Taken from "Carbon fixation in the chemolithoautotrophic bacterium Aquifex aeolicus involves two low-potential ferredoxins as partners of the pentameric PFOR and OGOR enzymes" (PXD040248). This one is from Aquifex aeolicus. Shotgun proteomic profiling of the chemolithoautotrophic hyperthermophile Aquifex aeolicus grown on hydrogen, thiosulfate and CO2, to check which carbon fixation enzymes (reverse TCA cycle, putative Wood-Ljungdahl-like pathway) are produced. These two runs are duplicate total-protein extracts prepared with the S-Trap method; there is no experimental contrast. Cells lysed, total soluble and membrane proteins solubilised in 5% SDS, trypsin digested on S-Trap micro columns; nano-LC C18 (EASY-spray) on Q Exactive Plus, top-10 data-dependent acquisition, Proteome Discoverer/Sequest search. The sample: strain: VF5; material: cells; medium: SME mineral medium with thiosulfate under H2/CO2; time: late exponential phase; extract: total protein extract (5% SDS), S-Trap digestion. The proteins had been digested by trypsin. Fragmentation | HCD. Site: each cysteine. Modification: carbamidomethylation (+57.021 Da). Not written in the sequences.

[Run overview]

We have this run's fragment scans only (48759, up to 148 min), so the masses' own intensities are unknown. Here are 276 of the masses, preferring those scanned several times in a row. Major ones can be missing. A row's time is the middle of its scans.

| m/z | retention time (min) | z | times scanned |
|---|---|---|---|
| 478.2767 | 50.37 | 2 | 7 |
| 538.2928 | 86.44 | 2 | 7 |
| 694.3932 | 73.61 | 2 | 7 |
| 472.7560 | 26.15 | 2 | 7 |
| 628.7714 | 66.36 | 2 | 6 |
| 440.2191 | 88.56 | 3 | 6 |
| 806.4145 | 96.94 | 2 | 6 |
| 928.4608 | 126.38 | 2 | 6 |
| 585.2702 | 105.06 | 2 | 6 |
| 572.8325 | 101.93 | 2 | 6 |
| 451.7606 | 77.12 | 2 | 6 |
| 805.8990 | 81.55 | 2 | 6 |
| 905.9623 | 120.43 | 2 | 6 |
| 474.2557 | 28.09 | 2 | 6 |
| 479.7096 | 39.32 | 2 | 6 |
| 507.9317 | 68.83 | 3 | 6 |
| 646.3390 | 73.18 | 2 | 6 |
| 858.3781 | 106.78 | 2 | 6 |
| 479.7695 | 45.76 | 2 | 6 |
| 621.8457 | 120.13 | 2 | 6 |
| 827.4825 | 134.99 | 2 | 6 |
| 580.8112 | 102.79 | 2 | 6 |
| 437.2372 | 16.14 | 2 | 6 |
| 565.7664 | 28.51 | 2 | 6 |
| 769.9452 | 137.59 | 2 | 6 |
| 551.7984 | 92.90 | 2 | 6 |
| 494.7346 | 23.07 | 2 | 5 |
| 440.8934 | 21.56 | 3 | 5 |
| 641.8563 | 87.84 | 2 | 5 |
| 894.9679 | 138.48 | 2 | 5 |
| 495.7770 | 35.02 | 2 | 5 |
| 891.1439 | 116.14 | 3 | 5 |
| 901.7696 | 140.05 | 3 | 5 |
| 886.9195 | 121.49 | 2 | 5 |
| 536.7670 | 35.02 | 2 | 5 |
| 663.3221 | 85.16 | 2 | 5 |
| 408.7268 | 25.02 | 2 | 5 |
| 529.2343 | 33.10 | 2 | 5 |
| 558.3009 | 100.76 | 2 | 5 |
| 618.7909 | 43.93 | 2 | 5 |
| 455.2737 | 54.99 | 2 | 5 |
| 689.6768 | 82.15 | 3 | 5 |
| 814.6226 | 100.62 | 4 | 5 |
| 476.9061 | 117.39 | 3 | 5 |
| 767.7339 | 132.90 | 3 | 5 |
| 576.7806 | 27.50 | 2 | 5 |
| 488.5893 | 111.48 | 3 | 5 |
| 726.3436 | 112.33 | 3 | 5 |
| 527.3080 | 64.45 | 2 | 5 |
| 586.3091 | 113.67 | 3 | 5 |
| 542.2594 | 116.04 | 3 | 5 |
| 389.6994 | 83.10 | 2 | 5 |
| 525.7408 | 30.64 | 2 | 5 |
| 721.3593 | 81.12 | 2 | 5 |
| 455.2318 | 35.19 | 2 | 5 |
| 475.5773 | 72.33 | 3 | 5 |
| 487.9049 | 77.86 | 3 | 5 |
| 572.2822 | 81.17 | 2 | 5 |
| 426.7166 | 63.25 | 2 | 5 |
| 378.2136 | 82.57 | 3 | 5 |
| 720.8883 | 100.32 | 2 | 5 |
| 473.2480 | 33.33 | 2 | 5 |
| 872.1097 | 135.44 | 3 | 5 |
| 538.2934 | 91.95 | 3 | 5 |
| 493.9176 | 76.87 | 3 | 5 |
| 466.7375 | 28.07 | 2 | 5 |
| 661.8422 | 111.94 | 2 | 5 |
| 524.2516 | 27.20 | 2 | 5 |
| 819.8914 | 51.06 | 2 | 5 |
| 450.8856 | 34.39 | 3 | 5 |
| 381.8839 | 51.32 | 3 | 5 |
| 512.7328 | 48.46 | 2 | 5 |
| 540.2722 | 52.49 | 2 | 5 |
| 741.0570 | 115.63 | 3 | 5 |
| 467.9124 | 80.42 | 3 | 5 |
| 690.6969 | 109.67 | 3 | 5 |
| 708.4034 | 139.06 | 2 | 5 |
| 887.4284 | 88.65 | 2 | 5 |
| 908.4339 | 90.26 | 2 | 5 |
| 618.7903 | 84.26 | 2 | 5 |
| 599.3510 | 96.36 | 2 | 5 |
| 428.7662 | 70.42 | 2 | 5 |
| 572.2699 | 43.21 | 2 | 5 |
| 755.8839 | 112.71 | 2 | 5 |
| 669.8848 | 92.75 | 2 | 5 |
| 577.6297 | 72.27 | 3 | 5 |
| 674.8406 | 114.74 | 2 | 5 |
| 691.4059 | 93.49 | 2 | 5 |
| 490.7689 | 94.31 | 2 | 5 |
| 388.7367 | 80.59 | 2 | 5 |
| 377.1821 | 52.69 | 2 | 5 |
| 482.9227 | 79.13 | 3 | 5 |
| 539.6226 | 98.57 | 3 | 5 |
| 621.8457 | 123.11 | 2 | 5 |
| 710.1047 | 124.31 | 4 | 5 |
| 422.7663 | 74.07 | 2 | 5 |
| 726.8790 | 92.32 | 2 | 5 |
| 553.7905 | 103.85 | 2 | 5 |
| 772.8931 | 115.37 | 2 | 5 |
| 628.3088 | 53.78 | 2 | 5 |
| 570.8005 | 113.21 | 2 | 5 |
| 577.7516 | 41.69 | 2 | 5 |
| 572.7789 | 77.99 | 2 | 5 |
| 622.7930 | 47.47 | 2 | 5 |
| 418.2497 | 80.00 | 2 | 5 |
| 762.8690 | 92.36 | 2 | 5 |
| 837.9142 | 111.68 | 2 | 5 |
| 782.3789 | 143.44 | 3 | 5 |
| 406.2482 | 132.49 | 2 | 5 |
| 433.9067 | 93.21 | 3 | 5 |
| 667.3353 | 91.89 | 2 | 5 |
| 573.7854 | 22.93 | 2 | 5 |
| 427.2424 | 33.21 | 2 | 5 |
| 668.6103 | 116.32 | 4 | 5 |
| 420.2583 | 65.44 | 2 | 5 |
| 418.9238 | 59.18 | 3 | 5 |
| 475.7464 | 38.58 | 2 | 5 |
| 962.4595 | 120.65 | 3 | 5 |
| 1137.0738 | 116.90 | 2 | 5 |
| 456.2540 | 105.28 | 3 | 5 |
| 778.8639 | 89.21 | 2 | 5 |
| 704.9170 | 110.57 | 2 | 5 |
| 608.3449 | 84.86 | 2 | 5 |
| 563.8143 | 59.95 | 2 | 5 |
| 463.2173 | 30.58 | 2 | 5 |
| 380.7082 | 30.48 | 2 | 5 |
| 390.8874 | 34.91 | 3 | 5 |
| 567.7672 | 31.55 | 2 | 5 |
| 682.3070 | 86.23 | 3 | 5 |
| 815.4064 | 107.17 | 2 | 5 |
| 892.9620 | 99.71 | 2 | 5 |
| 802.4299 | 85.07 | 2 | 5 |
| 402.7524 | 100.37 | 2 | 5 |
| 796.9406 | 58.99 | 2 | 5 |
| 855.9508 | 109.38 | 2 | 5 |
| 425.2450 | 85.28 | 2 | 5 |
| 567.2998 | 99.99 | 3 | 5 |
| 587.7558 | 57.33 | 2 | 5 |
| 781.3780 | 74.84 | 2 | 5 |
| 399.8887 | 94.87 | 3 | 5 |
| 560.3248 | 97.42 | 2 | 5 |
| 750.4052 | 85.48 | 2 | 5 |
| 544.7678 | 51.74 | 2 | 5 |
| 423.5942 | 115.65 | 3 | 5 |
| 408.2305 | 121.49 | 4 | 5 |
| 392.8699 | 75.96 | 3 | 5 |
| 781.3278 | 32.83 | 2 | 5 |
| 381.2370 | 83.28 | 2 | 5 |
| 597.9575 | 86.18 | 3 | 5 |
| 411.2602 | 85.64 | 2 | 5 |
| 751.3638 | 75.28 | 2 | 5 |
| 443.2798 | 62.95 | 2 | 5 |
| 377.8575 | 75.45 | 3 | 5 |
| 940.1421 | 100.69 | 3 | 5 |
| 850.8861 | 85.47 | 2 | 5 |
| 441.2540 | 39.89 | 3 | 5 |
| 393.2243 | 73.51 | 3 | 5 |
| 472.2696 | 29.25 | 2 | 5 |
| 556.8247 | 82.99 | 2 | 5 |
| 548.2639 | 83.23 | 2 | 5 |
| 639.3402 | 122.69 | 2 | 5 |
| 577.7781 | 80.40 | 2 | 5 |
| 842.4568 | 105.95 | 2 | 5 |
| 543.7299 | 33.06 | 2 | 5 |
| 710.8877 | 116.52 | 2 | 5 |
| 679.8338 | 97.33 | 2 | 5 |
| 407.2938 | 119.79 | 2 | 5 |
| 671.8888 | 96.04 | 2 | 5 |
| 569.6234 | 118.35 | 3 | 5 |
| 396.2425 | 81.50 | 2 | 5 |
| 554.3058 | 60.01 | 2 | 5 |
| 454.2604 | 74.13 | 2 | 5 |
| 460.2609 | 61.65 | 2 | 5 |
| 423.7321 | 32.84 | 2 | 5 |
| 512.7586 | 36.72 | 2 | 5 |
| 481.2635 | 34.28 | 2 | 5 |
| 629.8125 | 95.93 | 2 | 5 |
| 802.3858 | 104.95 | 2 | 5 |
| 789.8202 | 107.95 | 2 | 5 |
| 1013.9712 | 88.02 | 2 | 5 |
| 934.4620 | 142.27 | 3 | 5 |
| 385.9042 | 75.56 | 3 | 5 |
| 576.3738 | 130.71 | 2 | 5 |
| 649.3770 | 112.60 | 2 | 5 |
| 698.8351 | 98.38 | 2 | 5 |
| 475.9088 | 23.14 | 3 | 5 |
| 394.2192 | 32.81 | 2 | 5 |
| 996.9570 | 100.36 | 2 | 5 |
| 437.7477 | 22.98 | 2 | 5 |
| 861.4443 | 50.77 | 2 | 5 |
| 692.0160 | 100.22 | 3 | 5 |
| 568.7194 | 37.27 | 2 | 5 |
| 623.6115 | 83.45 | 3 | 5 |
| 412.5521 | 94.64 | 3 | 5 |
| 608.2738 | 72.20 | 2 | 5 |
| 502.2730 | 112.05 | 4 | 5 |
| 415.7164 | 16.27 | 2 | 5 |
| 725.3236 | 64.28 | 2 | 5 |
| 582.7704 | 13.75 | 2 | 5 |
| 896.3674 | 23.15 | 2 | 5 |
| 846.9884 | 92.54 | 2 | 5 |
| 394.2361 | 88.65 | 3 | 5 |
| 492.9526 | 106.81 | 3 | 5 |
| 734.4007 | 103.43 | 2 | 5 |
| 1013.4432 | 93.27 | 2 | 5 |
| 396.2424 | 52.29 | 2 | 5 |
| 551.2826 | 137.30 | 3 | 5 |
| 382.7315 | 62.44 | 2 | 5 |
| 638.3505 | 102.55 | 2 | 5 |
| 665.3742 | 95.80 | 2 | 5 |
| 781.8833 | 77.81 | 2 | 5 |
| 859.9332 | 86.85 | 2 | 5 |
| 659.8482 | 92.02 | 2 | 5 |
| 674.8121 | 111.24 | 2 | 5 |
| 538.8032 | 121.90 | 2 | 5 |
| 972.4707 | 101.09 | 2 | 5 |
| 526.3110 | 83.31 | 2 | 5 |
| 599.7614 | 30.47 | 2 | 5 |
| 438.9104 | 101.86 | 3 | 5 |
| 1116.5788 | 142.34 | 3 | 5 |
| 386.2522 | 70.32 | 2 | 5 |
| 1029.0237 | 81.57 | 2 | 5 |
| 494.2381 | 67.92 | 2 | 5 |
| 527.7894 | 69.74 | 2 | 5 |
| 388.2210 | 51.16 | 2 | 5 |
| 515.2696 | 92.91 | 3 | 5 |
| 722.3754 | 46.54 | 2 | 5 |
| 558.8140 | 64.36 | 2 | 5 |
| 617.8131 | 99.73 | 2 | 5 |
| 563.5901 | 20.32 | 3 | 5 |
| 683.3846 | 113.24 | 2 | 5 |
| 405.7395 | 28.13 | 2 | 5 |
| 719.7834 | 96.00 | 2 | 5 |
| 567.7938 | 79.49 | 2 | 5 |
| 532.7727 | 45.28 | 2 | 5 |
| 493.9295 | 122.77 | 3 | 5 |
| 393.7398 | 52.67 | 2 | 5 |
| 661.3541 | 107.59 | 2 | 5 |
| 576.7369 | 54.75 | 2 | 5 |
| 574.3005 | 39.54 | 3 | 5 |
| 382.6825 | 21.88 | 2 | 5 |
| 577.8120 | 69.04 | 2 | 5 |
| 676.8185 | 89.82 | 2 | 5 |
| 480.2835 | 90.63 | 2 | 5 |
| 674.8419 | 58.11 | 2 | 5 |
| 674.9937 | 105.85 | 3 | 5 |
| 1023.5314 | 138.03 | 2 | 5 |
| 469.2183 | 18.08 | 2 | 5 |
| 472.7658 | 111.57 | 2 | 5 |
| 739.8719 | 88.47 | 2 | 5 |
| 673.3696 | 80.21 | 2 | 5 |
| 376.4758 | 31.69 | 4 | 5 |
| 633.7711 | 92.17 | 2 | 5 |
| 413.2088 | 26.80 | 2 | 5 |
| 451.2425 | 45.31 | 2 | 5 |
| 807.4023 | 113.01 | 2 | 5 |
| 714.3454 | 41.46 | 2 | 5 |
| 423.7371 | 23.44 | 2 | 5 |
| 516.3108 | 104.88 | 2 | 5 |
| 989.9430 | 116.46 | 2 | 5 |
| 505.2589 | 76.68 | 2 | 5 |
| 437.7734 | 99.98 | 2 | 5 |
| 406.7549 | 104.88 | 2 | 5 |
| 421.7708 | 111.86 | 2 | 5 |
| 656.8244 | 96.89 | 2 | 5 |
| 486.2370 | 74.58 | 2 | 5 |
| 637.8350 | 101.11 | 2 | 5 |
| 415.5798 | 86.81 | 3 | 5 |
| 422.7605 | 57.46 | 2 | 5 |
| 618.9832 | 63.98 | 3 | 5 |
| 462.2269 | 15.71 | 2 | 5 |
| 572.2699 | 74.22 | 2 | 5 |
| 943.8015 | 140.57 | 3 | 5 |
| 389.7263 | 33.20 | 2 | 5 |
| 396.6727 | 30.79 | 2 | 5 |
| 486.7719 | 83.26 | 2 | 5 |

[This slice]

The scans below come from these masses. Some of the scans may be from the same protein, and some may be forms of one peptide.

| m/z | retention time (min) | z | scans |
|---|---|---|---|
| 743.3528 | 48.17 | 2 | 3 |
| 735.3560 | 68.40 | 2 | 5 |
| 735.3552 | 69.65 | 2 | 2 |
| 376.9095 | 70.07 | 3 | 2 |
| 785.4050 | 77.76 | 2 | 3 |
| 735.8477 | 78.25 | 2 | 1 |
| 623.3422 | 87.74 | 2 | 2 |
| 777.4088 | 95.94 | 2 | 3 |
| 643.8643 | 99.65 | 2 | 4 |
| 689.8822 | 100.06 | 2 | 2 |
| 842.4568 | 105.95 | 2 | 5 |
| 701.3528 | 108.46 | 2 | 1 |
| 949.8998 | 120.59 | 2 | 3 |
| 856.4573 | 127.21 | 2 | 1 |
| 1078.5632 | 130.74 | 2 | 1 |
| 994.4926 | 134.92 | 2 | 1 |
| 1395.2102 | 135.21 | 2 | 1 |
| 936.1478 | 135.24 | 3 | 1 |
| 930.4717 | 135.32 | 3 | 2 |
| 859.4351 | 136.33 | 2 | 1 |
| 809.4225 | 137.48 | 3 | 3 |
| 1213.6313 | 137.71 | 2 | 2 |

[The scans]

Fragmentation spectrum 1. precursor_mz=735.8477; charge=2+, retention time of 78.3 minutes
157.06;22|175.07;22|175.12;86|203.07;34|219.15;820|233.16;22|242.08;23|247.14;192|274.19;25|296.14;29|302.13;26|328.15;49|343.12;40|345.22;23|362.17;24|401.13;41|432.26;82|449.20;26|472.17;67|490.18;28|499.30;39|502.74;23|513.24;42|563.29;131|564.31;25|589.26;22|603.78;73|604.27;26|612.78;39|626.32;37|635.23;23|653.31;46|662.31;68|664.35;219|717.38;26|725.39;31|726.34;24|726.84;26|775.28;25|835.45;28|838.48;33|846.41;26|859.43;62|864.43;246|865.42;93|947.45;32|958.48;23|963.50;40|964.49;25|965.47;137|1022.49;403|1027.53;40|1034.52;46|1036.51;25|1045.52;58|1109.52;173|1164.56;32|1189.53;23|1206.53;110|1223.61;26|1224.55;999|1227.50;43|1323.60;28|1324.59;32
Top hit: FVN[+0.9840]SGTEATMSAVR
ID confidence: very strong, 99%
Protein: Glutamate-1-semialdehyde 2,1-aminomutase (hemL, O66998)
Ion assignments:
- y1, 175.12
- y2, 274.19
- y3, 345.22
- y4, 432.26
- y5, 563.29
- y6, 664.35
- y8, 864.43
- y9, 965.47
- y10, 1022.49
- y11, 1109.52
- y12, 1224.55
- y12^2, 612.78
- y13^2, 662.31
- b2, 247.14
- b3, 362.17
- b4, 449.20
- y7-H2O, 717.38
- y8-H2O, 846.41
- y9-H2O, 947.45
- y10-H2O^2, 502.74
- y12-H2O, 1206.53
- y12-H2O^2, 603.78
- y12-NH3^2, 604.27
- y13-H2O^2, 653.31
- b6-H2O, 589.26
- a2, 219.15
- prec-H2O^2, 726.84
- internal-N[+0.9840]S-CO, 175.07
- internal-N[+0.9840]S, 203.07
- internal-VN[+0.9840]S, 302.13

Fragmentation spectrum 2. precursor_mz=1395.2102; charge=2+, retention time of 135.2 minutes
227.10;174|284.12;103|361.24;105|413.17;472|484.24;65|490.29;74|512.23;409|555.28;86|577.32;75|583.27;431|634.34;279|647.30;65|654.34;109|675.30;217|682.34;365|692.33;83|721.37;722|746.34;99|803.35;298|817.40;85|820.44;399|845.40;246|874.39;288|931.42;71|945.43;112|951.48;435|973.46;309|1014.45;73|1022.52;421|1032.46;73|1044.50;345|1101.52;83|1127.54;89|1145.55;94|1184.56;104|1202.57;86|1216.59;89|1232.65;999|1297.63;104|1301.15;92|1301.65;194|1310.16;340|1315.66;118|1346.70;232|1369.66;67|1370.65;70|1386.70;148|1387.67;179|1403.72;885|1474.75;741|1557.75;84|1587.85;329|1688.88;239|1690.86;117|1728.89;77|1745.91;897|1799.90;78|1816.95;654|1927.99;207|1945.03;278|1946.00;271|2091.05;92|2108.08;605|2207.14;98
Top hit: VAPEGEVYQAGTLAGNPLAMVSGSETLK
ID confidence: very strong, 99%
Protein: Glutamate-1-semialdehyde 2,1-aminomutase (hemL, O66998)
Ion assignments:
- y3, 361.24
- y4, 490.29
- y5, 577.32
- y6, 634.34
- y7, 721.37
- y8, 820.44
- y9, 951.48
- y10, 1022.52
- y12, 1232.65
- y13, 1346.70
- y14, 1403.72
- y15, 1474.75
- y16, 1587.85
- y17, 1688.88
- y18, 1745.91
- y19, 1816.95
- y20, 1945.03
- y21, 2108.08
- y22, 2207.14
- y26^2, 1310.16
- b6, 583.27
- b7, 682.34
- b8, 845.40
- b9, 973.46
- b10, 1044.50
- b11, 1101.52
- b12, 1202.57
- b13, 1315.66
- b14, 1386.70
- b16, 1557.75
- y18-NH3, 1728.89
- y19-NH3, 1799.90
- y20-NH3, 1927.99
- y21-NH3, 2091.05
- y26-H2O^2, 1301.15
- y26-NH3^2, 1301.65
- b12-H2O, 1184.56
- b13-H2O, 1297.63
- b14-NH3, 1369.66
- a6, 555.28
- a7, 654.34
- a8, 817.40
- internal-PE, 227.10
- internal-PEG, 284.12
- internal-PEGE, 413.17
- internal-PEGEV, 512.23
- internal-PEGEVY, 675.30

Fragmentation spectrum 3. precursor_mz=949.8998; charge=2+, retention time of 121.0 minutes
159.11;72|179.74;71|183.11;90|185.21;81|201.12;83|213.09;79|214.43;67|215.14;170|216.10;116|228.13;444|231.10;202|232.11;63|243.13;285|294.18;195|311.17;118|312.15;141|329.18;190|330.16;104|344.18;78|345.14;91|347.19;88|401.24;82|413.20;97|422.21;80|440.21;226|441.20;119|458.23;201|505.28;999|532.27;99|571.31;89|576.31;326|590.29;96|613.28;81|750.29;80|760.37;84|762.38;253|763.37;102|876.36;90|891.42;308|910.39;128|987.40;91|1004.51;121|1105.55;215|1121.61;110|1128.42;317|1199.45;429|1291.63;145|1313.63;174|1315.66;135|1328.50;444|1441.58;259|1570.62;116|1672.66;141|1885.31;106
Top hit: no confident match

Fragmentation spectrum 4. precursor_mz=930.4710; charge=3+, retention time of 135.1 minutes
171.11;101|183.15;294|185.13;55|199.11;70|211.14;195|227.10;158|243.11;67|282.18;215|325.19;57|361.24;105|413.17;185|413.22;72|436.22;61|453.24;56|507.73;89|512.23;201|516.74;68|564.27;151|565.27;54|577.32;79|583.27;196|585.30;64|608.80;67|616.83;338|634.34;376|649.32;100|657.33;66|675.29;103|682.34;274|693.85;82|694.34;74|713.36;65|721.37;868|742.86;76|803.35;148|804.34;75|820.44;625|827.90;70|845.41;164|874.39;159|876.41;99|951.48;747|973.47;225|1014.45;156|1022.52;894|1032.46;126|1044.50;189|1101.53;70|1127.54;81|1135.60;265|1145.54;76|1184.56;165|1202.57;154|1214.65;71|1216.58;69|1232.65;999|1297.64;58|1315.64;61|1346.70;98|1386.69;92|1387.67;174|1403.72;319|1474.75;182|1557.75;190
Same neutral mass as scan 2, in a different charge state and at about the same time. Recurring here: scan 2's y7, y8, y9, y10, y12, y13, y14 and y15.
Top hit: VAPEGEVYQAGTLAGNPLAMVSGSETLK
ID confidence: very strong, 99%
Protein: Glutamate-1-semialdehyde 2,1-aminomutase (hemL, O66998)
Ion assignments:
- y3, 361.24
- y5, 577.32
- y6, 634.34
- y7, 721.37
- y8, 820.44
- y9, 951.48
- y10, 1022.52
- y11, 1135.60
- y12, 1232.65
- y12^2, 616.83
- y13, 1346.70
- y14, 1403.72
- y15, 1474.75
- b2, 171.11
- b6, 583.27
- b7, 682.34
- b8, 845.41
- b9, 973.47
- b10, 1044.50
- b12, 1202.57
- b13, 1315.64
- b14, 1386.69
- b16, 1557.75
- y12-H2O, 1214.65
- y14-NH3^2, 693.85
- b5-H2O, 436.22
- b6-H2O, 565.27
- b12-H2O, 1184.56
- b13-H2O, 1297.64
- internal-PL-CO, 183.15
- internal-LA, 185.13
- internal-PE-CO, 199.11
- internal-PL, 211.14
- internal-PE, 227.10
- internal-AGN, 243.11
- internal-PLA, 282.18
- internal-NPL, 325.19
- internal-PEGE, 413.17
- internal-PLAM, 413.22
- internal-PEGEV, 512.23
- internal-PEGEVY, 675.29

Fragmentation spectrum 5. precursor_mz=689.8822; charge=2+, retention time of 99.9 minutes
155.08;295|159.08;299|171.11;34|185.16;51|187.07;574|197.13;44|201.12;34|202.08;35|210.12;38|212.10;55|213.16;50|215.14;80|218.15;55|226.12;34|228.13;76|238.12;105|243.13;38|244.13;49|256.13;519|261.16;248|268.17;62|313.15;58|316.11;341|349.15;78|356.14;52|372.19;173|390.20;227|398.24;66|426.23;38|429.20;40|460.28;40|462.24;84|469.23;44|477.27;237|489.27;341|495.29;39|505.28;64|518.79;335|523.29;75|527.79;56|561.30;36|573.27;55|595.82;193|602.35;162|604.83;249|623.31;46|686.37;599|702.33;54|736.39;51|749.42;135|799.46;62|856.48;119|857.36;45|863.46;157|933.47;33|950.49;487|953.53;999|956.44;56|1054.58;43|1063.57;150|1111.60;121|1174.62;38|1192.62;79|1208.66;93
Top hit: GIPGTPGIPEEIAK
ID confidence: very strong, 99%
Protein: Glutamate-1-semialdehyde 2,1-aminomutase (hemL, O66998)
Ion assignments:
- y2, 218.15
- y4, 460.28
- y6, 686.37
- y7, 799.46
- y8, 856.48
- y9, 953.53
- y9^2, 477.27
- y10, 1054.58
- y10^2, 527.79
- y11, 1111.60
- y12, 1208.66
- y12^2, 604.83
- b2, 171.11
- b3, 268.17
- b5, 426.23
- b6, 523.29
- y2-NH3, 201.12
- y10-H2O^2, 518.79
- y12-H2O^2, 595.82
- b6-H2O, 505.28
- a5, 398.24
- a6, 495.29
- internal-PGT-H2O, 238.12
- internal-PGT, 256.13
- internal-GTPG, 313.15
- internal-PEE, 356.14
- internal-IPEE, 469.23
- internal-PGIPEE, 623.31

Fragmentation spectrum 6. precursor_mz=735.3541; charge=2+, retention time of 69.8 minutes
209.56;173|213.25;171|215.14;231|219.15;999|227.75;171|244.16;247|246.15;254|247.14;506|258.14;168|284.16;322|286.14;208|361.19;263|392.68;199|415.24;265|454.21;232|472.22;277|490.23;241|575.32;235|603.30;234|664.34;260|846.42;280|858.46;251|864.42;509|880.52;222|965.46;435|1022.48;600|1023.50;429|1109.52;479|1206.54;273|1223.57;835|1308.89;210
Relative to scan 1, the neutral mass is about 0.99 Da lighter. Shared peaks include that scan's b2, y6, y8, y9, y10 and y11. Moved by the same mass: scan 1's b3 to 361.19, y12 to 1223.57.
Top hit: FVNSGTEATMSAVR
ID confidence: strong, 90%
Protein: Glutamate-1-semialdehyde 2,1-aminomutase (hemL, O66998)
Ion assignments:
- y6, 664.34
- y8, 864.42
- y9, 965.46
- y10, 1022.48
- y11, 1109.52
- y12, 1223.57
- b2, 247.14
- b3, 361.19
- y12-NH3, 1206.54
- a2, 219.15
- internal-SAV, 258.14

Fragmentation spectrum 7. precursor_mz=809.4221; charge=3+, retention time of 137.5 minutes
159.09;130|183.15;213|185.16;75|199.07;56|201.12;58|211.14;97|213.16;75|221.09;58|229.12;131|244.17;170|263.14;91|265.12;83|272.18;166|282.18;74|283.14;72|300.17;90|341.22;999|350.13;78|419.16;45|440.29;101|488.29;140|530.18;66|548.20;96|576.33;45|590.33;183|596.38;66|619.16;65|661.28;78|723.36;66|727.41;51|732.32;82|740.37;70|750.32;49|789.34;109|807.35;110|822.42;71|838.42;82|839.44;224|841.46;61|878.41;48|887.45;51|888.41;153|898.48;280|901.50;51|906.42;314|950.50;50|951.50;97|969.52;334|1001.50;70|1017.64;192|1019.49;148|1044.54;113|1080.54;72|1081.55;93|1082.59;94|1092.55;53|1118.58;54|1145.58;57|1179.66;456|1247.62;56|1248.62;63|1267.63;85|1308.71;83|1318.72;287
Top hit: EYGSEIAGVIVEPIAGNMGVVPPK
ID confidence: very strong, 99%
Protein: Glutamate-1-semialdehyde 2,1-aminomutase (hemL, O66998)
Ion assignments:
- y2, 244.17
- y3, 341.22
- y4, 440.29
- y6, 596.38
- y7, 727.41
- y8, 841.46
- y9, 898.48
- y10, 969.52
- y11, 1082.59
- y12, 1179.66
- y12^2, 590.33
- y13, 1308.71
- b3, 350.13
- b7, 750.32
- b8, 807.35
- b9, 906.42
- b11, 1118.58
- b12, 1247.62
- b4-H2O, 419.16
- b5-H2O, 548.20
- b6-H2O, 661.28
- b7-H2O, 732.32
- b8-H2O, 789.34
- b9-H2O, 888.41
- b10-H2O, 1001.50
- a2, 265.12
- internal-PI-CO, 183.15
- internal-VI-CO, 185.16
- internal-VE-CO, 201.12
- internal-PI, 211.14
- internal-VI, 213.16
- internal-YG, 221.09
- internal-VE, 229.12
- internal-PIA, 282.18
- b12 13C, 1248.62

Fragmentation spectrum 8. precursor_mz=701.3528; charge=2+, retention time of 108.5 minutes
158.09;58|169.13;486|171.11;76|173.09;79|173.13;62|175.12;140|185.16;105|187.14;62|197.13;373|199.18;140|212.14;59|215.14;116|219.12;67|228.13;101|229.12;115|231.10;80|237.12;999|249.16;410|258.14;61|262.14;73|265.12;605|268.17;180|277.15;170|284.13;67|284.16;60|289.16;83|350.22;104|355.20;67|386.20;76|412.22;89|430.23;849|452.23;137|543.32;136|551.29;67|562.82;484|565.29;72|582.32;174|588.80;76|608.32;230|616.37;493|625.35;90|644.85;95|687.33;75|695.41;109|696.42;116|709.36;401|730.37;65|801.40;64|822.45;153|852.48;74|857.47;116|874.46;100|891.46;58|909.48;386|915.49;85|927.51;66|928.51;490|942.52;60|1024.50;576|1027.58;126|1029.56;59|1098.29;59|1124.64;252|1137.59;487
Top hit: TYIDSLTGVYNR
ID confidence: very strong, 99%
Protein: diguanylate cyclase (aq_429, O66743)
Ion assignments:
- y1, 175.12
- y2, 289.16
- y3, 452.23
- y4, 551.29
- y5, 608.32
- y6, 709.36
- y7, 822.45
- y8, 909.48
- y9, 1024.50
- y10, 1137.59
- b2, 265.12
- y1-NH3, 158.09
- y8-H2O, 891.46
- a2, 237.12
- internal-TGV, 258.14
Likely co-fragmented peptide: LYPVASNLIPADK (2+, m/z 700.89): y2 262.14, b2 277.15, y4 430.23, y5 543.32, y8 857.47, y9 928.51, y10 1027.58, y11 1124.64

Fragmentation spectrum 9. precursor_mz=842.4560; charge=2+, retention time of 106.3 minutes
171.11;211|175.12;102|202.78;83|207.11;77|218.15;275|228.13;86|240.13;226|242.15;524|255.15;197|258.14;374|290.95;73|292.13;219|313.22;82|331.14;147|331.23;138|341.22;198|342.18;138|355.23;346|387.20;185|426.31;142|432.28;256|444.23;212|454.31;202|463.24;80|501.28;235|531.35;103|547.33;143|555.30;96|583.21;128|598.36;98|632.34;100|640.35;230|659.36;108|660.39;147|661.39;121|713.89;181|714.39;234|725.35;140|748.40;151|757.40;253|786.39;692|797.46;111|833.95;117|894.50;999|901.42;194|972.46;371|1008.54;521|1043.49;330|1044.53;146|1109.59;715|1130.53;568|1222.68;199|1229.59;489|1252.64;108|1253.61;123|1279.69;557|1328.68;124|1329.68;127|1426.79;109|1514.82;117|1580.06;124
Top hit: GLSFGLTNPHEVTLAK
ID confidence: very strong, 99%
Protein: Glutamate-1-semialdehyde 2,1-aminomutase (hemL, O66998)
Ion assignments:
- y2, 218.15
- y3, 331.23
- y4, 432.28
- y5, 531.35
- y6, 660.39
- y7, 797.46
- y8, 894.50
- y9, 1008.54
- y10, 1109.59
- y10^2, 555.30
- y11, 1222.68
- y12, 1279.69
- y12^2, 640.35
- y13^2, 713.89
- y14^2, 757.40
- b2, 171.11
- b3, 258.14
- b12, 1252.64
- y3-H2O, 313.22
- y14-H2O^2, 748.40
- b3-H2O, 240.13
- b4-H2O, 387.20
- b5-H2O, 444.23
- prec-NH3^2, 833.95
- internal-SFG, 292.13
- y13^2 13C, 714.39

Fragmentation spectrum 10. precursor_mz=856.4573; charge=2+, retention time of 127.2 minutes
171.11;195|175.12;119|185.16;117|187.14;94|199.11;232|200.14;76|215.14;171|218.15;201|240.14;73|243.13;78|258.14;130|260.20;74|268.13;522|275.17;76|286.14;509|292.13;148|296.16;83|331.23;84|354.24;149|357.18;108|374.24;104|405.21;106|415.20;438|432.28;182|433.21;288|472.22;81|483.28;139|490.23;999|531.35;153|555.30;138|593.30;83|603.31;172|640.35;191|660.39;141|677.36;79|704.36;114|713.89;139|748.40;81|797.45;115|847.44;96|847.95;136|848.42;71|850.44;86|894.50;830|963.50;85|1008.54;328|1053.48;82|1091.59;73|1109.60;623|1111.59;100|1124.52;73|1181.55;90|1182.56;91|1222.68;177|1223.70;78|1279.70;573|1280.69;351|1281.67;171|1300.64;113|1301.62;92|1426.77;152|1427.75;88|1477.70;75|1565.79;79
Against scan 9, the neutral mass is about 28.00 Da heavier. Shared peaks include that scan's y8, y9, y10, y10^2, y11, y12, y12^2 and y13^2. Moved by the same mass: scan 9's b3 to 286.14.
Top hit: [+27.9949]-GLSFGLTNPHEVTLAK
ID confidence: strong, 90%
Protein: Glutamate-1-semialdehyde 2,1-aminomutase (hemL, O66998)
Ion assignments:
- y2, 218.15
- y3, 331.23
- y4, 432.28
- y5, 531.35
- y6, 660.39
- y7, 797.45
- y8, 894.50
- y9, 1008.54
- y10, 1109.60
- y10^2, 555.30
- y11, 1222.68
- y12, 1279.70
- y12^2, 640.35
- y13, 1426.77
- y13^2, 713.89
- b2, 199.11
- b3, 286.14
- b4, 433.21
- b5, 490.23
- b6, 603.31
- b7, 704.36
- b11, 1181.55
- b15, 1565.79
- y2-H2O, 200.14
- y10-H2O, 1091.59
- y14-H2O^2, 748.40
- b3-H2O, 268.13
- b4-H2O, 415.20
- b5-H2O, 472.22
- a2, 171.11
- a3, 258.14
- a4, 405.21
- prec-H2O^2, 847.44
- prec-NH3^2, 847.95
- internal-LT-CO, 187.14
- internal-LT, 215.14
- internal-SFG, 292.13
- internal-PHEVTL, 677.36
- b11 13C, 1182.56

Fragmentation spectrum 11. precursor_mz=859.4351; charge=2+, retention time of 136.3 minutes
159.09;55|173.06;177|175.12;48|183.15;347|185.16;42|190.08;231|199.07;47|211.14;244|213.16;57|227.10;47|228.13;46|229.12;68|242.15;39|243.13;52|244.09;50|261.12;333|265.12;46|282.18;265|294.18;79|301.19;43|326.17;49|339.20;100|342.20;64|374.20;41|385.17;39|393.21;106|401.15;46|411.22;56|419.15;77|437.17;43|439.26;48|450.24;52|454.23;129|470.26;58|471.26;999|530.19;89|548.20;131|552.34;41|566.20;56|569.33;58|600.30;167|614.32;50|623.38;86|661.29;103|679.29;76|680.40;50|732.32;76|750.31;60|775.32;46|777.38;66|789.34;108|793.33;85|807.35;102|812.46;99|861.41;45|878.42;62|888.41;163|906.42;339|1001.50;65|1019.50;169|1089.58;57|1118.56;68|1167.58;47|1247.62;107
Relative to scan 7, this peptide measures about 708.39 Da lighter. Shared peaks include that scan's b8, b9, b11 and b12. Moved by the same mass: that scan's y10 to 261.12 (y3 here), y11 to 374.20 (y4 here), y12 to 471.26 (y5 here).
Top hit: EYGSEIAGVIVEPIAGN
ID confidence: very strong, 99%
Protein: Glutamate-1-semialdehyde 2,1-aminomutase (hemL, O66998)
Ion assignments:
- y2, 190.08
- y3, 261.12
- y4, 374.20
- y5, 471.26
- y6, 600.30
- y8, 812.46
- b4, 437.17
- b5, 566.20
- b6, 679.29
- b8, 807.35
- b9, 906.42
- b10, 1019.50
- b11, 1118.56
- b12, 1247.62
- y2-NH3, 173.06
- y3-NH3, 244.09
- y5-NH3, 454.23
- b4-H2O, 419.15
- b5-H2O, 548.20
- b6-H2O, 661.29
- b7-H2O, 732.32
- b8-H2O, 789.34
- b9-H2O, 888.41
- b10-H2O, 1001.50
- a2, 265.12
- a9, 878.42
- internal-PI-CO, 183.15
- internal-VI-CO, 185.16
- internal-PI, 211.14
- internal-VI, 213.16
- internal-EP, 227.10
- internal-AGV, 228.13
- internal-VE, 229.12
- internal-IAG, 242.15
- internal-EI, 243.13
- internal-PIA, 282.18
- internal-VEP, 326.17
- internal-PIAG, 339.20
- internal-IVE, 342.20
- internal-EPIA, 411.22
- internal-IVEP, 439.26

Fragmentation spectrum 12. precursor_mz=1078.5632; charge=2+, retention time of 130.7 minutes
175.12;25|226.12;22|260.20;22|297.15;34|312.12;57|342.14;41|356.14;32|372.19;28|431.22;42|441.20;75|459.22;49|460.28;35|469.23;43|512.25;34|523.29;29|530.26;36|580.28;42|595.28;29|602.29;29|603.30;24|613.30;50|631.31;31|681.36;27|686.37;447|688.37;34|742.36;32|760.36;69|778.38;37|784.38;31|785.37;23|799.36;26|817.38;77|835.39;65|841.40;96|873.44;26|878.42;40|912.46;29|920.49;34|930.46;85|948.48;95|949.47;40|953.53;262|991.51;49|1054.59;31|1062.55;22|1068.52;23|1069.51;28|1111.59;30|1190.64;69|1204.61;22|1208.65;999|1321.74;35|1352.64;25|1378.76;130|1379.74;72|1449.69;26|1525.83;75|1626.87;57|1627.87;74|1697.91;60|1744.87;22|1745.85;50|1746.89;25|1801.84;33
Compared with scan 5, the neutral mass is about 777.36 Da heavier. The peaks in common include scan 5's y4, y6, y9, y10, y11 and y12. Shifted by that mass: scan 5's b2 to 948.48 (b11 here).
Top hit: SAGSGVATFGIPGTPGIPEEIAK
ID confidence: very strong, 99%
Protein: Glutamate-1-semialdehyde 2,1-aminomutase (hemL, O66998)
Ion assignments:
- y4, 460.28
- y6, 686.37
- y9, 953.53
- y10, 1054.59
- y11, 1111.59
- y12, 1208.65
- y13, 1321.74
- y14, 1378.76
- y15, 1525.83
- y16, 1626.87
- y17, 1697.91
- b6, 459.22
- b7, 530.26
- b8, 631.31
- b9, 778.38
- b10, 835.39
- b11, 948.48
- y12-H2O, 1190.64
- b5-H2O, 342.14
- b6-H2O, 441.20
- b7-H2O, 512.25
- b8-H2O, 613.30
- b9-H2O, 760.36
- b10-H2O, 817.38
- b11-H2O, 930.46
- a6, 431.22
- internal-PEE, 356.14
- internal-IPEE, 469.23
- internal-PGTPGI, 523.29
- y16 13C, 1627.87

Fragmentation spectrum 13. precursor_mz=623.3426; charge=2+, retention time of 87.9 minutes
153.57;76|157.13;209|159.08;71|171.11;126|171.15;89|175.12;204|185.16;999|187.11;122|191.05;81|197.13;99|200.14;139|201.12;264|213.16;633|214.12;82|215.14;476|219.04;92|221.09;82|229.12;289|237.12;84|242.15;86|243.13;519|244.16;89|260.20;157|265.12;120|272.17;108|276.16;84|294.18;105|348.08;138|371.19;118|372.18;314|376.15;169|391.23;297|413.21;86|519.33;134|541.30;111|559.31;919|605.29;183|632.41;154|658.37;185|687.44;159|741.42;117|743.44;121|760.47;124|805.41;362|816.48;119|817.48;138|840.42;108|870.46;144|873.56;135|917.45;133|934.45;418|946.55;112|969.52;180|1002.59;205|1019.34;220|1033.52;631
Top hit: LVVEM[+15.9949]VPSVEK
ID confidence: very strong, 99%
Protein: Glutamate-1-semialdehyde 2,1-aminomutase (hemL, O66998)
Ion assignments:
- y2, 276.16
- y5, 559.31
- y6, 658.37
- y7, 805.41
- y8, 934.45
- y9, 1033.52
- b2, 213.16
- y5-H2O, 541.30
- y9-CH4SO, 969.52
- a2, 185.16
- internal-VEM[+15.9949], 376.15
- internal-PSVE, 413.21
Likely co-fragmented peptide: LEEIQLKPFK (2+, m/z 622.87): b2 243.13, y2 294.18, b3 372.18, y3 391.23, y5 632.41, y6 760.47, y7 873.56, y8 1002.59

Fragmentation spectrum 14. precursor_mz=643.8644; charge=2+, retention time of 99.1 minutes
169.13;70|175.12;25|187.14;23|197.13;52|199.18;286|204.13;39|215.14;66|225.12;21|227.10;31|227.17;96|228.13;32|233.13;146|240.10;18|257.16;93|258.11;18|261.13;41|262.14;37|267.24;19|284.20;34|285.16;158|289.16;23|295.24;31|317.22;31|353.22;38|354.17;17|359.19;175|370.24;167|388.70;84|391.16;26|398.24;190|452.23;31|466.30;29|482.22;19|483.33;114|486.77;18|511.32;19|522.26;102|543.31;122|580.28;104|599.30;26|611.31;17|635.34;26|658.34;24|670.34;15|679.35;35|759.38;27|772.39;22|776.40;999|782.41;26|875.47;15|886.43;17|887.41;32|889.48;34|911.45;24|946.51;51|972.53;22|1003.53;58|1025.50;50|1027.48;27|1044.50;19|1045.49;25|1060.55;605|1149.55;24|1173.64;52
Top hit: ILGGGLPVGAYGGR
ID confidence: very strong, 99%
Protein: Glutamate-1-semialdehyde 2,1-aminomutase (hemL, O66998)
Ion assignments:
- y1, 175.12
- y3, 289.16
- y4, 452.23
- y6, 580.28
- y7, 679.35
- y8, 776.40
- y8^2, 388.70
- y9, 889.48
- y10, 946.51
- y11, 1003.53
- y12, 1060.55
- y13, 1173.64
- b2, 227.17
- b3, 284.20
- b5, 398.24
- b6, 511.32
- y8-NH3, 759.38
- a2, 199.18
- a5, 370.24
- a6, 483.33
- internal-PV-CO, 169.13
- internal-PV, 197.13
- internal-LGG, 228.13
- internal-LGGG, 285.16

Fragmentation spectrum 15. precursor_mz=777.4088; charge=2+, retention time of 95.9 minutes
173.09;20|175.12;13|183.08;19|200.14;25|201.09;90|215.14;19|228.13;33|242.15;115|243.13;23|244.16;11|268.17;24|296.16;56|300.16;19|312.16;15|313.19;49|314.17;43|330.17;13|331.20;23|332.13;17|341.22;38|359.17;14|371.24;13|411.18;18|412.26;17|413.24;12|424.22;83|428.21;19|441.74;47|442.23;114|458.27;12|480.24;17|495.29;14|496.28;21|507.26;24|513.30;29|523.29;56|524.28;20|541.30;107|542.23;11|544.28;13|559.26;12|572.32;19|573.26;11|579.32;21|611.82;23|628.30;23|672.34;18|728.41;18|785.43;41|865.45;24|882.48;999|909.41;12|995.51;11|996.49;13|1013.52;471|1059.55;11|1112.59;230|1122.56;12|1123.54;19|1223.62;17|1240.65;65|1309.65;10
Top hit: EALQVMPGGVNSPVR
ID confidence: very strong, 99%
Protein: Glutamate-1-semialdehyde 2,1-aminomutase (hemL, O66998)
Ion assignments:
- y1, 175.12
- y3, 371.24
- y4, 458.27
- y5, 572.32
- y7, 728.41
- y8, 785.43
- y9, 882.48
- y9^2, 441.74
- y10, 1013.52
- y10^2, 507.26
- y11, 1112.59
- y12, 1240.65
- b2, 201.09
- b3, 314.17
- b4, 442.23
- b5, 541.30
- b6, 672.34
- y9-NH3, 865.45
- y10-H2O, 995.51
- y10-NH3, 996.49
- y12-NH3, 1223.62
- y12-H2O^2, 611.82
- b2-H2O, 183.08
- b3-H2O, 296.16
- b4-H2O, 424.22
- b5-H2O, 523.29
- a2, 173.09
- a5, 513.30
- internal-QV-CO, 200.14
- internal-QV, 228.13
- internal-LQ, 242.15
- internal-ALQ, 313.19
- internal-LQV, 341.22
- internal-QVM, 359.17
- internal-ALQV, 412.26

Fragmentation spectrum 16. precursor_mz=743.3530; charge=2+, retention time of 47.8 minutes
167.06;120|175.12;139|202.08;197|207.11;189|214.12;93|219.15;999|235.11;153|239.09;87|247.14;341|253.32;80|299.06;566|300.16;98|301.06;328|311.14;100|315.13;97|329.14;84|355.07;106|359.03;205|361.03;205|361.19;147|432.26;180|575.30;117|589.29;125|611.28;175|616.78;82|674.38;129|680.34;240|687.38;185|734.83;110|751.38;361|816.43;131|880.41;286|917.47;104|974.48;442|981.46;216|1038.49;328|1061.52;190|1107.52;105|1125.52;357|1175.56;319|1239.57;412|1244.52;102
Compared with scan 6, this peptide measures about 16.00 Da heavier. Shared peaks include scan 6's b2 and b3. Moved by the same mass: scan 6's y6 to 680.34, y8 to 880.41, y9 to 981.46, y10 to 1038.49, y11 to 1125.52.
Top hit: FVNSGTEATM[+15.9949]SAVR
ID confidence: very strong, 99%
Protein: Glutamate-1-semialdehyde 2,1-aminomutase (hemL, O66998)
Ion assignments:
- y1, 175.12
- y4, 432.26
- y6, 680.34
- y7, 751.38
- y8, 880.41
- y9, 981.46
- y10, 1038.49
- y11, 1125.52
- y12, 1239.57
- b2, 247.14
- b3, 361.19
- y7-CH4SO, 687.38
- y9-CH4SO, 917.47
- y11-CH4SO, 1061.52
- y12-CH4SO, 1175.56
- y12-H2O^2, 611.28
- a2, 219.15
- internal-NS, 202.08
- internal-VN, 214.12

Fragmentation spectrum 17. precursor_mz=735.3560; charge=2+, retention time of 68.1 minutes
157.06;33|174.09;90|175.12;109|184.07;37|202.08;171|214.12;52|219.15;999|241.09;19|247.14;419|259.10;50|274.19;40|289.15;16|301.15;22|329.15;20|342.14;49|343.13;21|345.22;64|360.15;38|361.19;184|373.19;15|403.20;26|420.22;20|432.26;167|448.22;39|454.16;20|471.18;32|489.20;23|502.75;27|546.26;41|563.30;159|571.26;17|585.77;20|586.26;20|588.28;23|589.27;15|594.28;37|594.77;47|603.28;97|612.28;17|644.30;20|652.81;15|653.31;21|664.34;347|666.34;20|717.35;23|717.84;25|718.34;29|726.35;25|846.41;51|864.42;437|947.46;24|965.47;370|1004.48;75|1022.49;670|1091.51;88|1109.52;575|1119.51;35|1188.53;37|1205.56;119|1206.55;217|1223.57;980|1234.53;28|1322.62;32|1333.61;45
The same precursor as scan 6, but 2 min earlier. Recurring here: scan 6's b2, b3, y6, y8, y9, y10, y11 and y12.
Top hit: FVNSGTEATMSAVR
ID confidence: very strong, 99%
Protein: Glutamate-1-semialdehyde 2,1-aminomutase (hemL, O66998)
Ion assignments:
- y1, 175.12
- y2, 274.19
- y3, 345.22
- y4, 432.26
- y5, 563.30
- y6, 664.34
- y8, 864.42
- y9, 965.47
- y10, 1022.49
- y11, 1109.52
- y12, 1223.57
- y12^2, 612.28
- b2, 247.14
- b3, 361.19
- b4, 448.22
- y8-H2O, 846.41
- y9-H2O, 947.46
- y10-H2O, 1004.48
- y10-H2O^2, 502.75
- y11-H2O, 1091.51
- y12-H2O, 1205.56
- y12-NH3, 1206.55
- y12-H2O^2, 603.28
- y13-H2O^2, 652.81
- y13-NH3^2, 653.31
- b6-H2O, 588.28
- a2, 219.15
- a4, 420.22
- prec-H2O^2, 726.35
- internal-NS-CO, 174.09
- internal-NS-H2O, 184.07
- internal-NS, 202.08
- internal-VN, 214.12
- internal-NSG-H2O, 241.09
- internal-NSG, 259.10
- internal-VNS, 301.15
- internal-NSGT, 360.15

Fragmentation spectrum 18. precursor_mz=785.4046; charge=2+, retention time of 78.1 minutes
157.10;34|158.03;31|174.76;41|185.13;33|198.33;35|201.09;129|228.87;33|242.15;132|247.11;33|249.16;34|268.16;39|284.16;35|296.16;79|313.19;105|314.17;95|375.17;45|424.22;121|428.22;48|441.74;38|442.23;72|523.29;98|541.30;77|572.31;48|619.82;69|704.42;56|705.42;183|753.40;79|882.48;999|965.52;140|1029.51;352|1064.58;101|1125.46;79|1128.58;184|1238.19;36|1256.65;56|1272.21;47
Against scan 15, this peptide measures about 15.99 Da heavier. The peaks in common include that scan's b2, b3, b4, b5, y5, y9 and y9^2. Moved by the same mass: that scan's y10 to 1029.51, y11 to 1128.58, y12 to 1256.65.
Top hit: EALQVM[+15.9949]PGGVNSPVR
ID confidence: strong, 90%
Protein: Glutamate-1-semialdehyde 2,1-aminomutase (hemL, O66998)
Ion assignments:
- y5, 572.31
- y9, 882.48
- y9^2, 441.74
- y10, 1029.51
- y11, 1128.58
- y12, 1256.65
- b2, 201.09
- b3, 314.17
- b4, 442.23
- b5, 541.30
- y10-CH4SO, 965.52
- y11-CH4SO, 1064.58
- y12-H2O^2, 619.82
- b3-H2O, 296.16
- b4-H2O, 424.22
- b5-H2O, 523.29
- prec-CH4SO^2, 753.40
- internal-GV, 157.10
- internal-AL, 185.13
- internal-LQ, 242.15
- internal-VM[+15.9949], 247.11
- internal-SPV, 284.16
- internal-ALQ, 313.19
- internal-QVM[+15.9949], 375.17

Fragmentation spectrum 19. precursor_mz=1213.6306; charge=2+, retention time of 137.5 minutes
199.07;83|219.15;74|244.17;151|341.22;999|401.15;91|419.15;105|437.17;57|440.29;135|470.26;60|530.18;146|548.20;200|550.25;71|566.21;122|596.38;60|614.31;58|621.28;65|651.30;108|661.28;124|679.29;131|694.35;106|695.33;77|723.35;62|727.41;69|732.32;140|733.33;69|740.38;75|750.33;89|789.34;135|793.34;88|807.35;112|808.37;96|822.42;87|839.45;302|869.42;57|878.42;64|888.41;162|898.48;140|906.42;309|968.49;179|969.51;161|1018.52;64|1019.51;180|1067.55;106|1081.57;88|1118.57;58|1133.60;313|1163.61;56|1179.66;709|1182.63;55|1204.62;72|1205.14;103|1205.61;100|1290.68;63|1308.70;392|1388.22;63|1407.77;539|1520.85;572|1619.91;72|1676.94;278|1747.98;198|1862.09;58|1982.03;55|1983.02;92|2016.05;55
Same neutral mass as scan 7, in a different charge state and at about the same time. The peaks in common include that scan's y2, y3, y4, y6, y9, y10, y12 and y13.
Top hit: EYGSEIAGVIVEPIAGNMGVVPPK
ID confidence: very strong, 99%
Protein: Glutamate-1-semialdehyde 2,1-aminomutase (hemL, O66998)
Ion assignments:
- y2, 244.17
- y3, 341.22
- y4, 440.29
- y6, 596.38
- y9, 898.48
- y10, 969.51
- y12, 1179.66
- y13, 1308.70
- y14, 1407.77
- y15, 1520.85
- y16, 1619.91
- y17, 1676.94
- y18, 1747.98
- b4, 437.17
- b5, 566.21
- b6, 679.29
- b7, 750.33
- b8, 807.35
- b9, 906.42
- b10, 1019.51
- b11, 1118.57
- y13-H2O, 1290.68
- b4-H2O, 419.15
- b5-H2O, 548.20
- b6-H2O, 661.28
- b7-H2O, 732.32
- b8-H2O, 789.34
- b9-H2O, 888.41
- a6, 651.30
- a9, 878.42
- prec-H2O^2, 1204.62

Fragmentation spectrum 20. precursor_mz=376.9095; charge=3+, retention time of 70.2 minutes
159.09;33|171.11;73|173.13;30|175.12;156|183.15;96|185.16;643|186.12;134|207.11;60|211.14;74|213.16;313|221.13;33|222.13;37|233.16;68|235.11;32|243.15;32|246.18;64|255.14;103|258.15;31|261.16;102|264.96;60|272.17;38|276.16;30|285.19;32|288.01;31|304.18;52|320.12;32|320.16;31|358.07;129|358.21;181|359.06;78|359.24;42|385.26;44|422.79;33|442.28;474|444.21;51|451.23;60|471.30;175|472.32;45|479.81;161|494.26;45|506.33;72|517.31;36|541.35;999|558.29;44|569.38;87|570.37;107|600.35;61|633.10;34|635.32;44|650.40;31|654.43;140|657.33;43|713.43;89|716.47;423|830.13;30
Top hit: AVGGKPIFLVK
ID confidence: very strong, 99%
Protein: Glutamate-1-semialdehyde 2,1-aminomutase (hemL, O66998)
Ion assignments:
- y2, 246.18
- y4, 506.33
- y6, 716.47
- y7^2, 422.79
- y9^2, 479.81
- b2, 171.11
- b9^2, 442.28
- y9-NH3^2, 471.30
- internal-GGK, 243.15
- internal-PIF, 358.21
- internal-PIFLV, 570.37

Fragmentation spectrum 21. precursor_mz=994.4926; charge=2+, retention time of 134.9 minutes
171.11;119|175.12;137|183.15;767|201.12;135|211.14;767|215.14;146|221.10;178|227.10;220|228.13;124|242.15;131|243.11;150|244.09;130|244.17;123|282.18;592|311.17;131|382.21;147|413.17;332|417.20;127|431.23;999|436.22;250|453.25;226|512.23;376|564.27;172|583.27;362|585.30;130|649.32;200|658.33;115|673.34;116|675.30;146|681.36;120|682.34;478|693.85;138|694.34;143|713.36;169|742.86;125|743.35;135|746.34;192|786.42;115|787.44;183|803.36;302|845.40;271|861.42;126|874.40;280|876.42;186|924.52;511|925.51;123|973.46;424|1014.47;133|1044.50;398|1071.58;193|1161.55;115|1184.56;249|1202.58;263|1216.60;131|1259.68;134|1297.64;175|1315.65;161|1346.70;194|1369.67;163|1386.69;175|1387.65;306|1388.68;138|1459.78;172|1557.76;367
Compared with scan 4, this peptide measures about 801.42 Da lighter. Recurring here: that scan's b6, b7, b8, b9, b10, b13, b14 and b16. Shifted by that mass: that scan's y10 to 221.10 (y2 here), y12 to 431.23 (y4 here), y15 to 673.34 (y7 here).
Top hit: VAPEGEVYQAGTLAGNPLAM
ID confidence: very strong, 99%
Protein: Glutamate-1-semialdehyde 2,1-aminomutase (hemL, O66998)
Ion assignments:
- y2, 221.10
- y4, 431.23
- y7, 673.34
- y8, 786.42
- b2, 171.11
- b6, 583.27
- b7, 682.34
- b8, 845.40
- b9, 973.46
- b10, 1044.50
- b13, 1315.65
- b14, 1386.69
- b16, 1557.76
- y14-NH3, 1388.68
- b5-H2O, 436.22
- b12-H2O, 1184.56
- b13-H2O, 1297.64
- b14-NH3, 1369.67
- internal-LAG, 242.15
- internal-AGN, 243.11
- internal-PLA, 282.18
- internal-GNPL, 382.21
- internal-PEGE, 413.17
- internal-PEGEV, 512.23
- internal-PEGEVY, 675.30

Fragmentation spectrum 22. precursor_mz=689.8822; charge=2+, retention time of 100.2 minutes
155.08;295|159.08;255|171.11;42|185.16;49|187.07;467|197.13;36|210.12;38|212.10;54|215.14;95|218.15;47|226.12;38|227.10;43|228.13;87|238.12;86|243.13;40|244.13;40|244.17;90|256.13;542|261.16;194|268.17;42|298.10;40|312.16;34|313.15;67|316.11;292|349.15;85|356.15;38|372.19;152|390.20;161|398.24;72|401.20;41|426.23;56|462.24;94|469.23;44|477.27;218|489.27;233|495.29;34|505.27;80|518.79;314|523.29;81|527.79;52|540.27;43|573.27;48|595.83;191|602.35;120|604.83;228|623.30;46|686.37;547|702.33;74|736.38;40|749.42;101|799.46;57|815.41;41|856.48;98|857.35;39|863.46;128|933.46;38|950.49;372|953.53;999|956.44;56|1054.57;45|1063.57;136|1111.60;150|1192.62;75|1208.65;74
The same precursor as scan 5 and at about the same time. The peaks in common include that scan's y8, y9, y9^2, y10, y10^2, y11, y12 and y12^2.
Top hit: GIPGTPGIPEEIAK
ID confidence: very strong, 99%
Protein: Glutamate-1-semialdehyde 2,1-aminomutase (hemL, O66998)
Ion assignments:
- y2, 218.15
- y6, 686.37
- y7, 799.46
- y8, 856.48
- y9, 953.53
- y9^2, 477.27
- y10, 1054.57
- y10^2, 527.79
- y11, 1111.60
- y12, 1208.65
- y12^2, 604.83
- b2, 171.11
- b3, 268.17
- b5, 426.23
- b6, 523.29
- y10-H2O^2, 518.79
- y12-H2O^2, 595.83
- b6-H2O, 505.27
- a5, 398.24
- a6, 495.29
- internal-PGT-H2O, 238.12
- internal-PGT, 256.13
- internal-GTPG, 313.15
- internal-PEE, 356.15
- internal-IPEE, 469.23
- internal-PEEIA, 540.27
- internal-PGIPEE, 623.30

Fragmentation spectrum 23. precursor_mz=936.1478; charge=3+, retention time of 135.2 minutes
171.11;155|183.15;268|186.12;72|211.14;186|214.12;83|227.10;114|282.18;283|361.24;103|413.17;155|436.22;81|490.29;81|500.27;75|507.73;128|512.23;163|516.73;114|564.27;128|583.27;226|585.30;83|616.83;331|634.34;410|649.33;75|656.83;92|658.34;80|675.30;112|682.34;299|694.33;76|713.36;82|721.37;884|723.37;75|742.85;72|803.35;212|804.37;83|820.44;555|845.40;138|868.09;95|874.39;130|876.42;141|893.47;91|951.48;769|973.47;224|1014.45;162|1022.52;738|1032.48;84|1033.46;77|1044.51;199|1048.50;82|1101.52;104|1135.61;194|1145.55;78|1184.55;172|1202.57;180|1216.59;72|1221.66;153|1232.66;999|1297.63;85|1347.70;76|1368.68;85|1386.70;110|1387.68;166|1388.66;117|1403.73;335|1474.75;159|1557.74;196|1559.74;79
Top hit: VAPEGEVYQAGTLAGNP[+15.9949]LAMVSGSETLK picked at isotope +1
ID confidence: strong, 90%
Protein: Glutamate-1-semialdehyde 2,1-aminomutase (hemL, O66998)
Ion assignments:
- y3, 361.24
- y4, 490.29
- y6, 634.34
- y7, 721.37
- y8, 820.44
- y9, 951.48
- y10, 1022.52
- y11, 1135.61
- b2, 171.11
- b6, 583.27
- b7, 682.34
- b8, 845.40
- b9, 973.47
- b10, 1044.51
- b11, 1101.52
- b12, 1202.57
- b14, 1386.70
- b16, 1557.74
- b5-H2O, 436.22
- b12-H2O, 1184.55
- b13-H2O, 1297.63
- b14-H2O, 1368.68
- internal-PE, 227.10
- internal-PEGE, 413.17
- internal-PEGEVY, 675.30

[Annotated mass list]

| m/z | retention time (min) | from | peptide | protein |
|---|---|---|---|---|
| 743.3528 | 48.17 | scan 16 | FVNSGTEATM[+15.9949]SAVR | hemL |
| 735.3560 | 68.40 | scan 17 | FVNSGTEATMSAVR | hemL |
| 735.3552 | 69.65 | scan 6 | FVNSGTEATMSAVR | hemL |
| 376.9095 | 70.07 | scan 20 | AVGGKPIFLVK | hemL |
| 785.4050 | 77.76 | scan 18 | EALQVM[+15.9949]PGGVNSPVR | hemL |
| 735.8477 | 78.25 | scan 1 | FVN[+0.9840]SGTEATMSAVR | hemL |
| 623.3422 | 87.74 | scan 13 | LVVEM[+15.9949]VPSVEK | hemL |
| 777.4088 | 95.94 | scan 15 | EALQVMPGGVNSPVR | hemL |
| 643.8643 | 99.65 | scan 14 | ILGGGLPVGAYGGR | hemL |
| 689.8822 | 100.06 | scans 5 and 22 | GIPGTPGIPEEIAK | hemL |
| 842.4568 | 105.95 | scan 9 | GLSFGLTNPHEVTLAK | hemL |
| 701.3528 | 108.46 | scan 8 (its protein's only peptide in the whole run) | TYIDSLTGVYNR | diguanylate cyclase (O66743) (rests on one peptide) |
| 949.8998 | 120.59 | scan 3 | unassigned | - |
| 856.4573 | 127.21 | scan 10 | [+27.9949]-GLSFGLTNPHEVTLAK | hemL |
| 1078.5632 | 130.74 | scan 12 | SAGSGVATFGIPGTPGIPEEIAK | hemL |
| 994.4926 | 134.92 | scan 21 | VAPEGEVYQAGTLAGNPLAM | hemL |
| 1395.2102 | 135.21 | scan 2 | VAPEGEVYQAGTLAGNPLAMVSGSETLK | hemL |
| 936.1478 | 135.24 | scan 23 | VAPEGEVYQAGTLAGNP[+15.9949]LAMVSGSETLK picked at isotope +1 | hemL |
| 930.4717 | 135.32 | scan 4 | VAPEGEVYQAGTLAGNPLAMVSGSETLK | hemL |
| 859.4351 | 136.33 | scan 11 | EYGSEIAGVIVEPIAGN | hemL |
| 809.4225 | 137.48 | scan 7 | EYGSEIAGVIVEPIAGNMGVVPPK | hemL |
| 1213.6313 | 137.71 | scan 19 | EYGSEIAGVIVEPIAGNMGVVPPK | hemL |

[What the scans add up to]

- Scans 1, 2, 4, 5, 6, 7, 9, 10, 11, 12, 13, 14, 15, 16, 17, 18, 19, 20, 21, 22 and 23: 12 peptides of Glutamate-1-semialdehyde 2,1-aminomutase (hemL, O66998). These scans cover residues 9-23, 27-37, 81-107, 110-123, 151-173, 192-215, 265-278 and 285-312 of its 424 residues.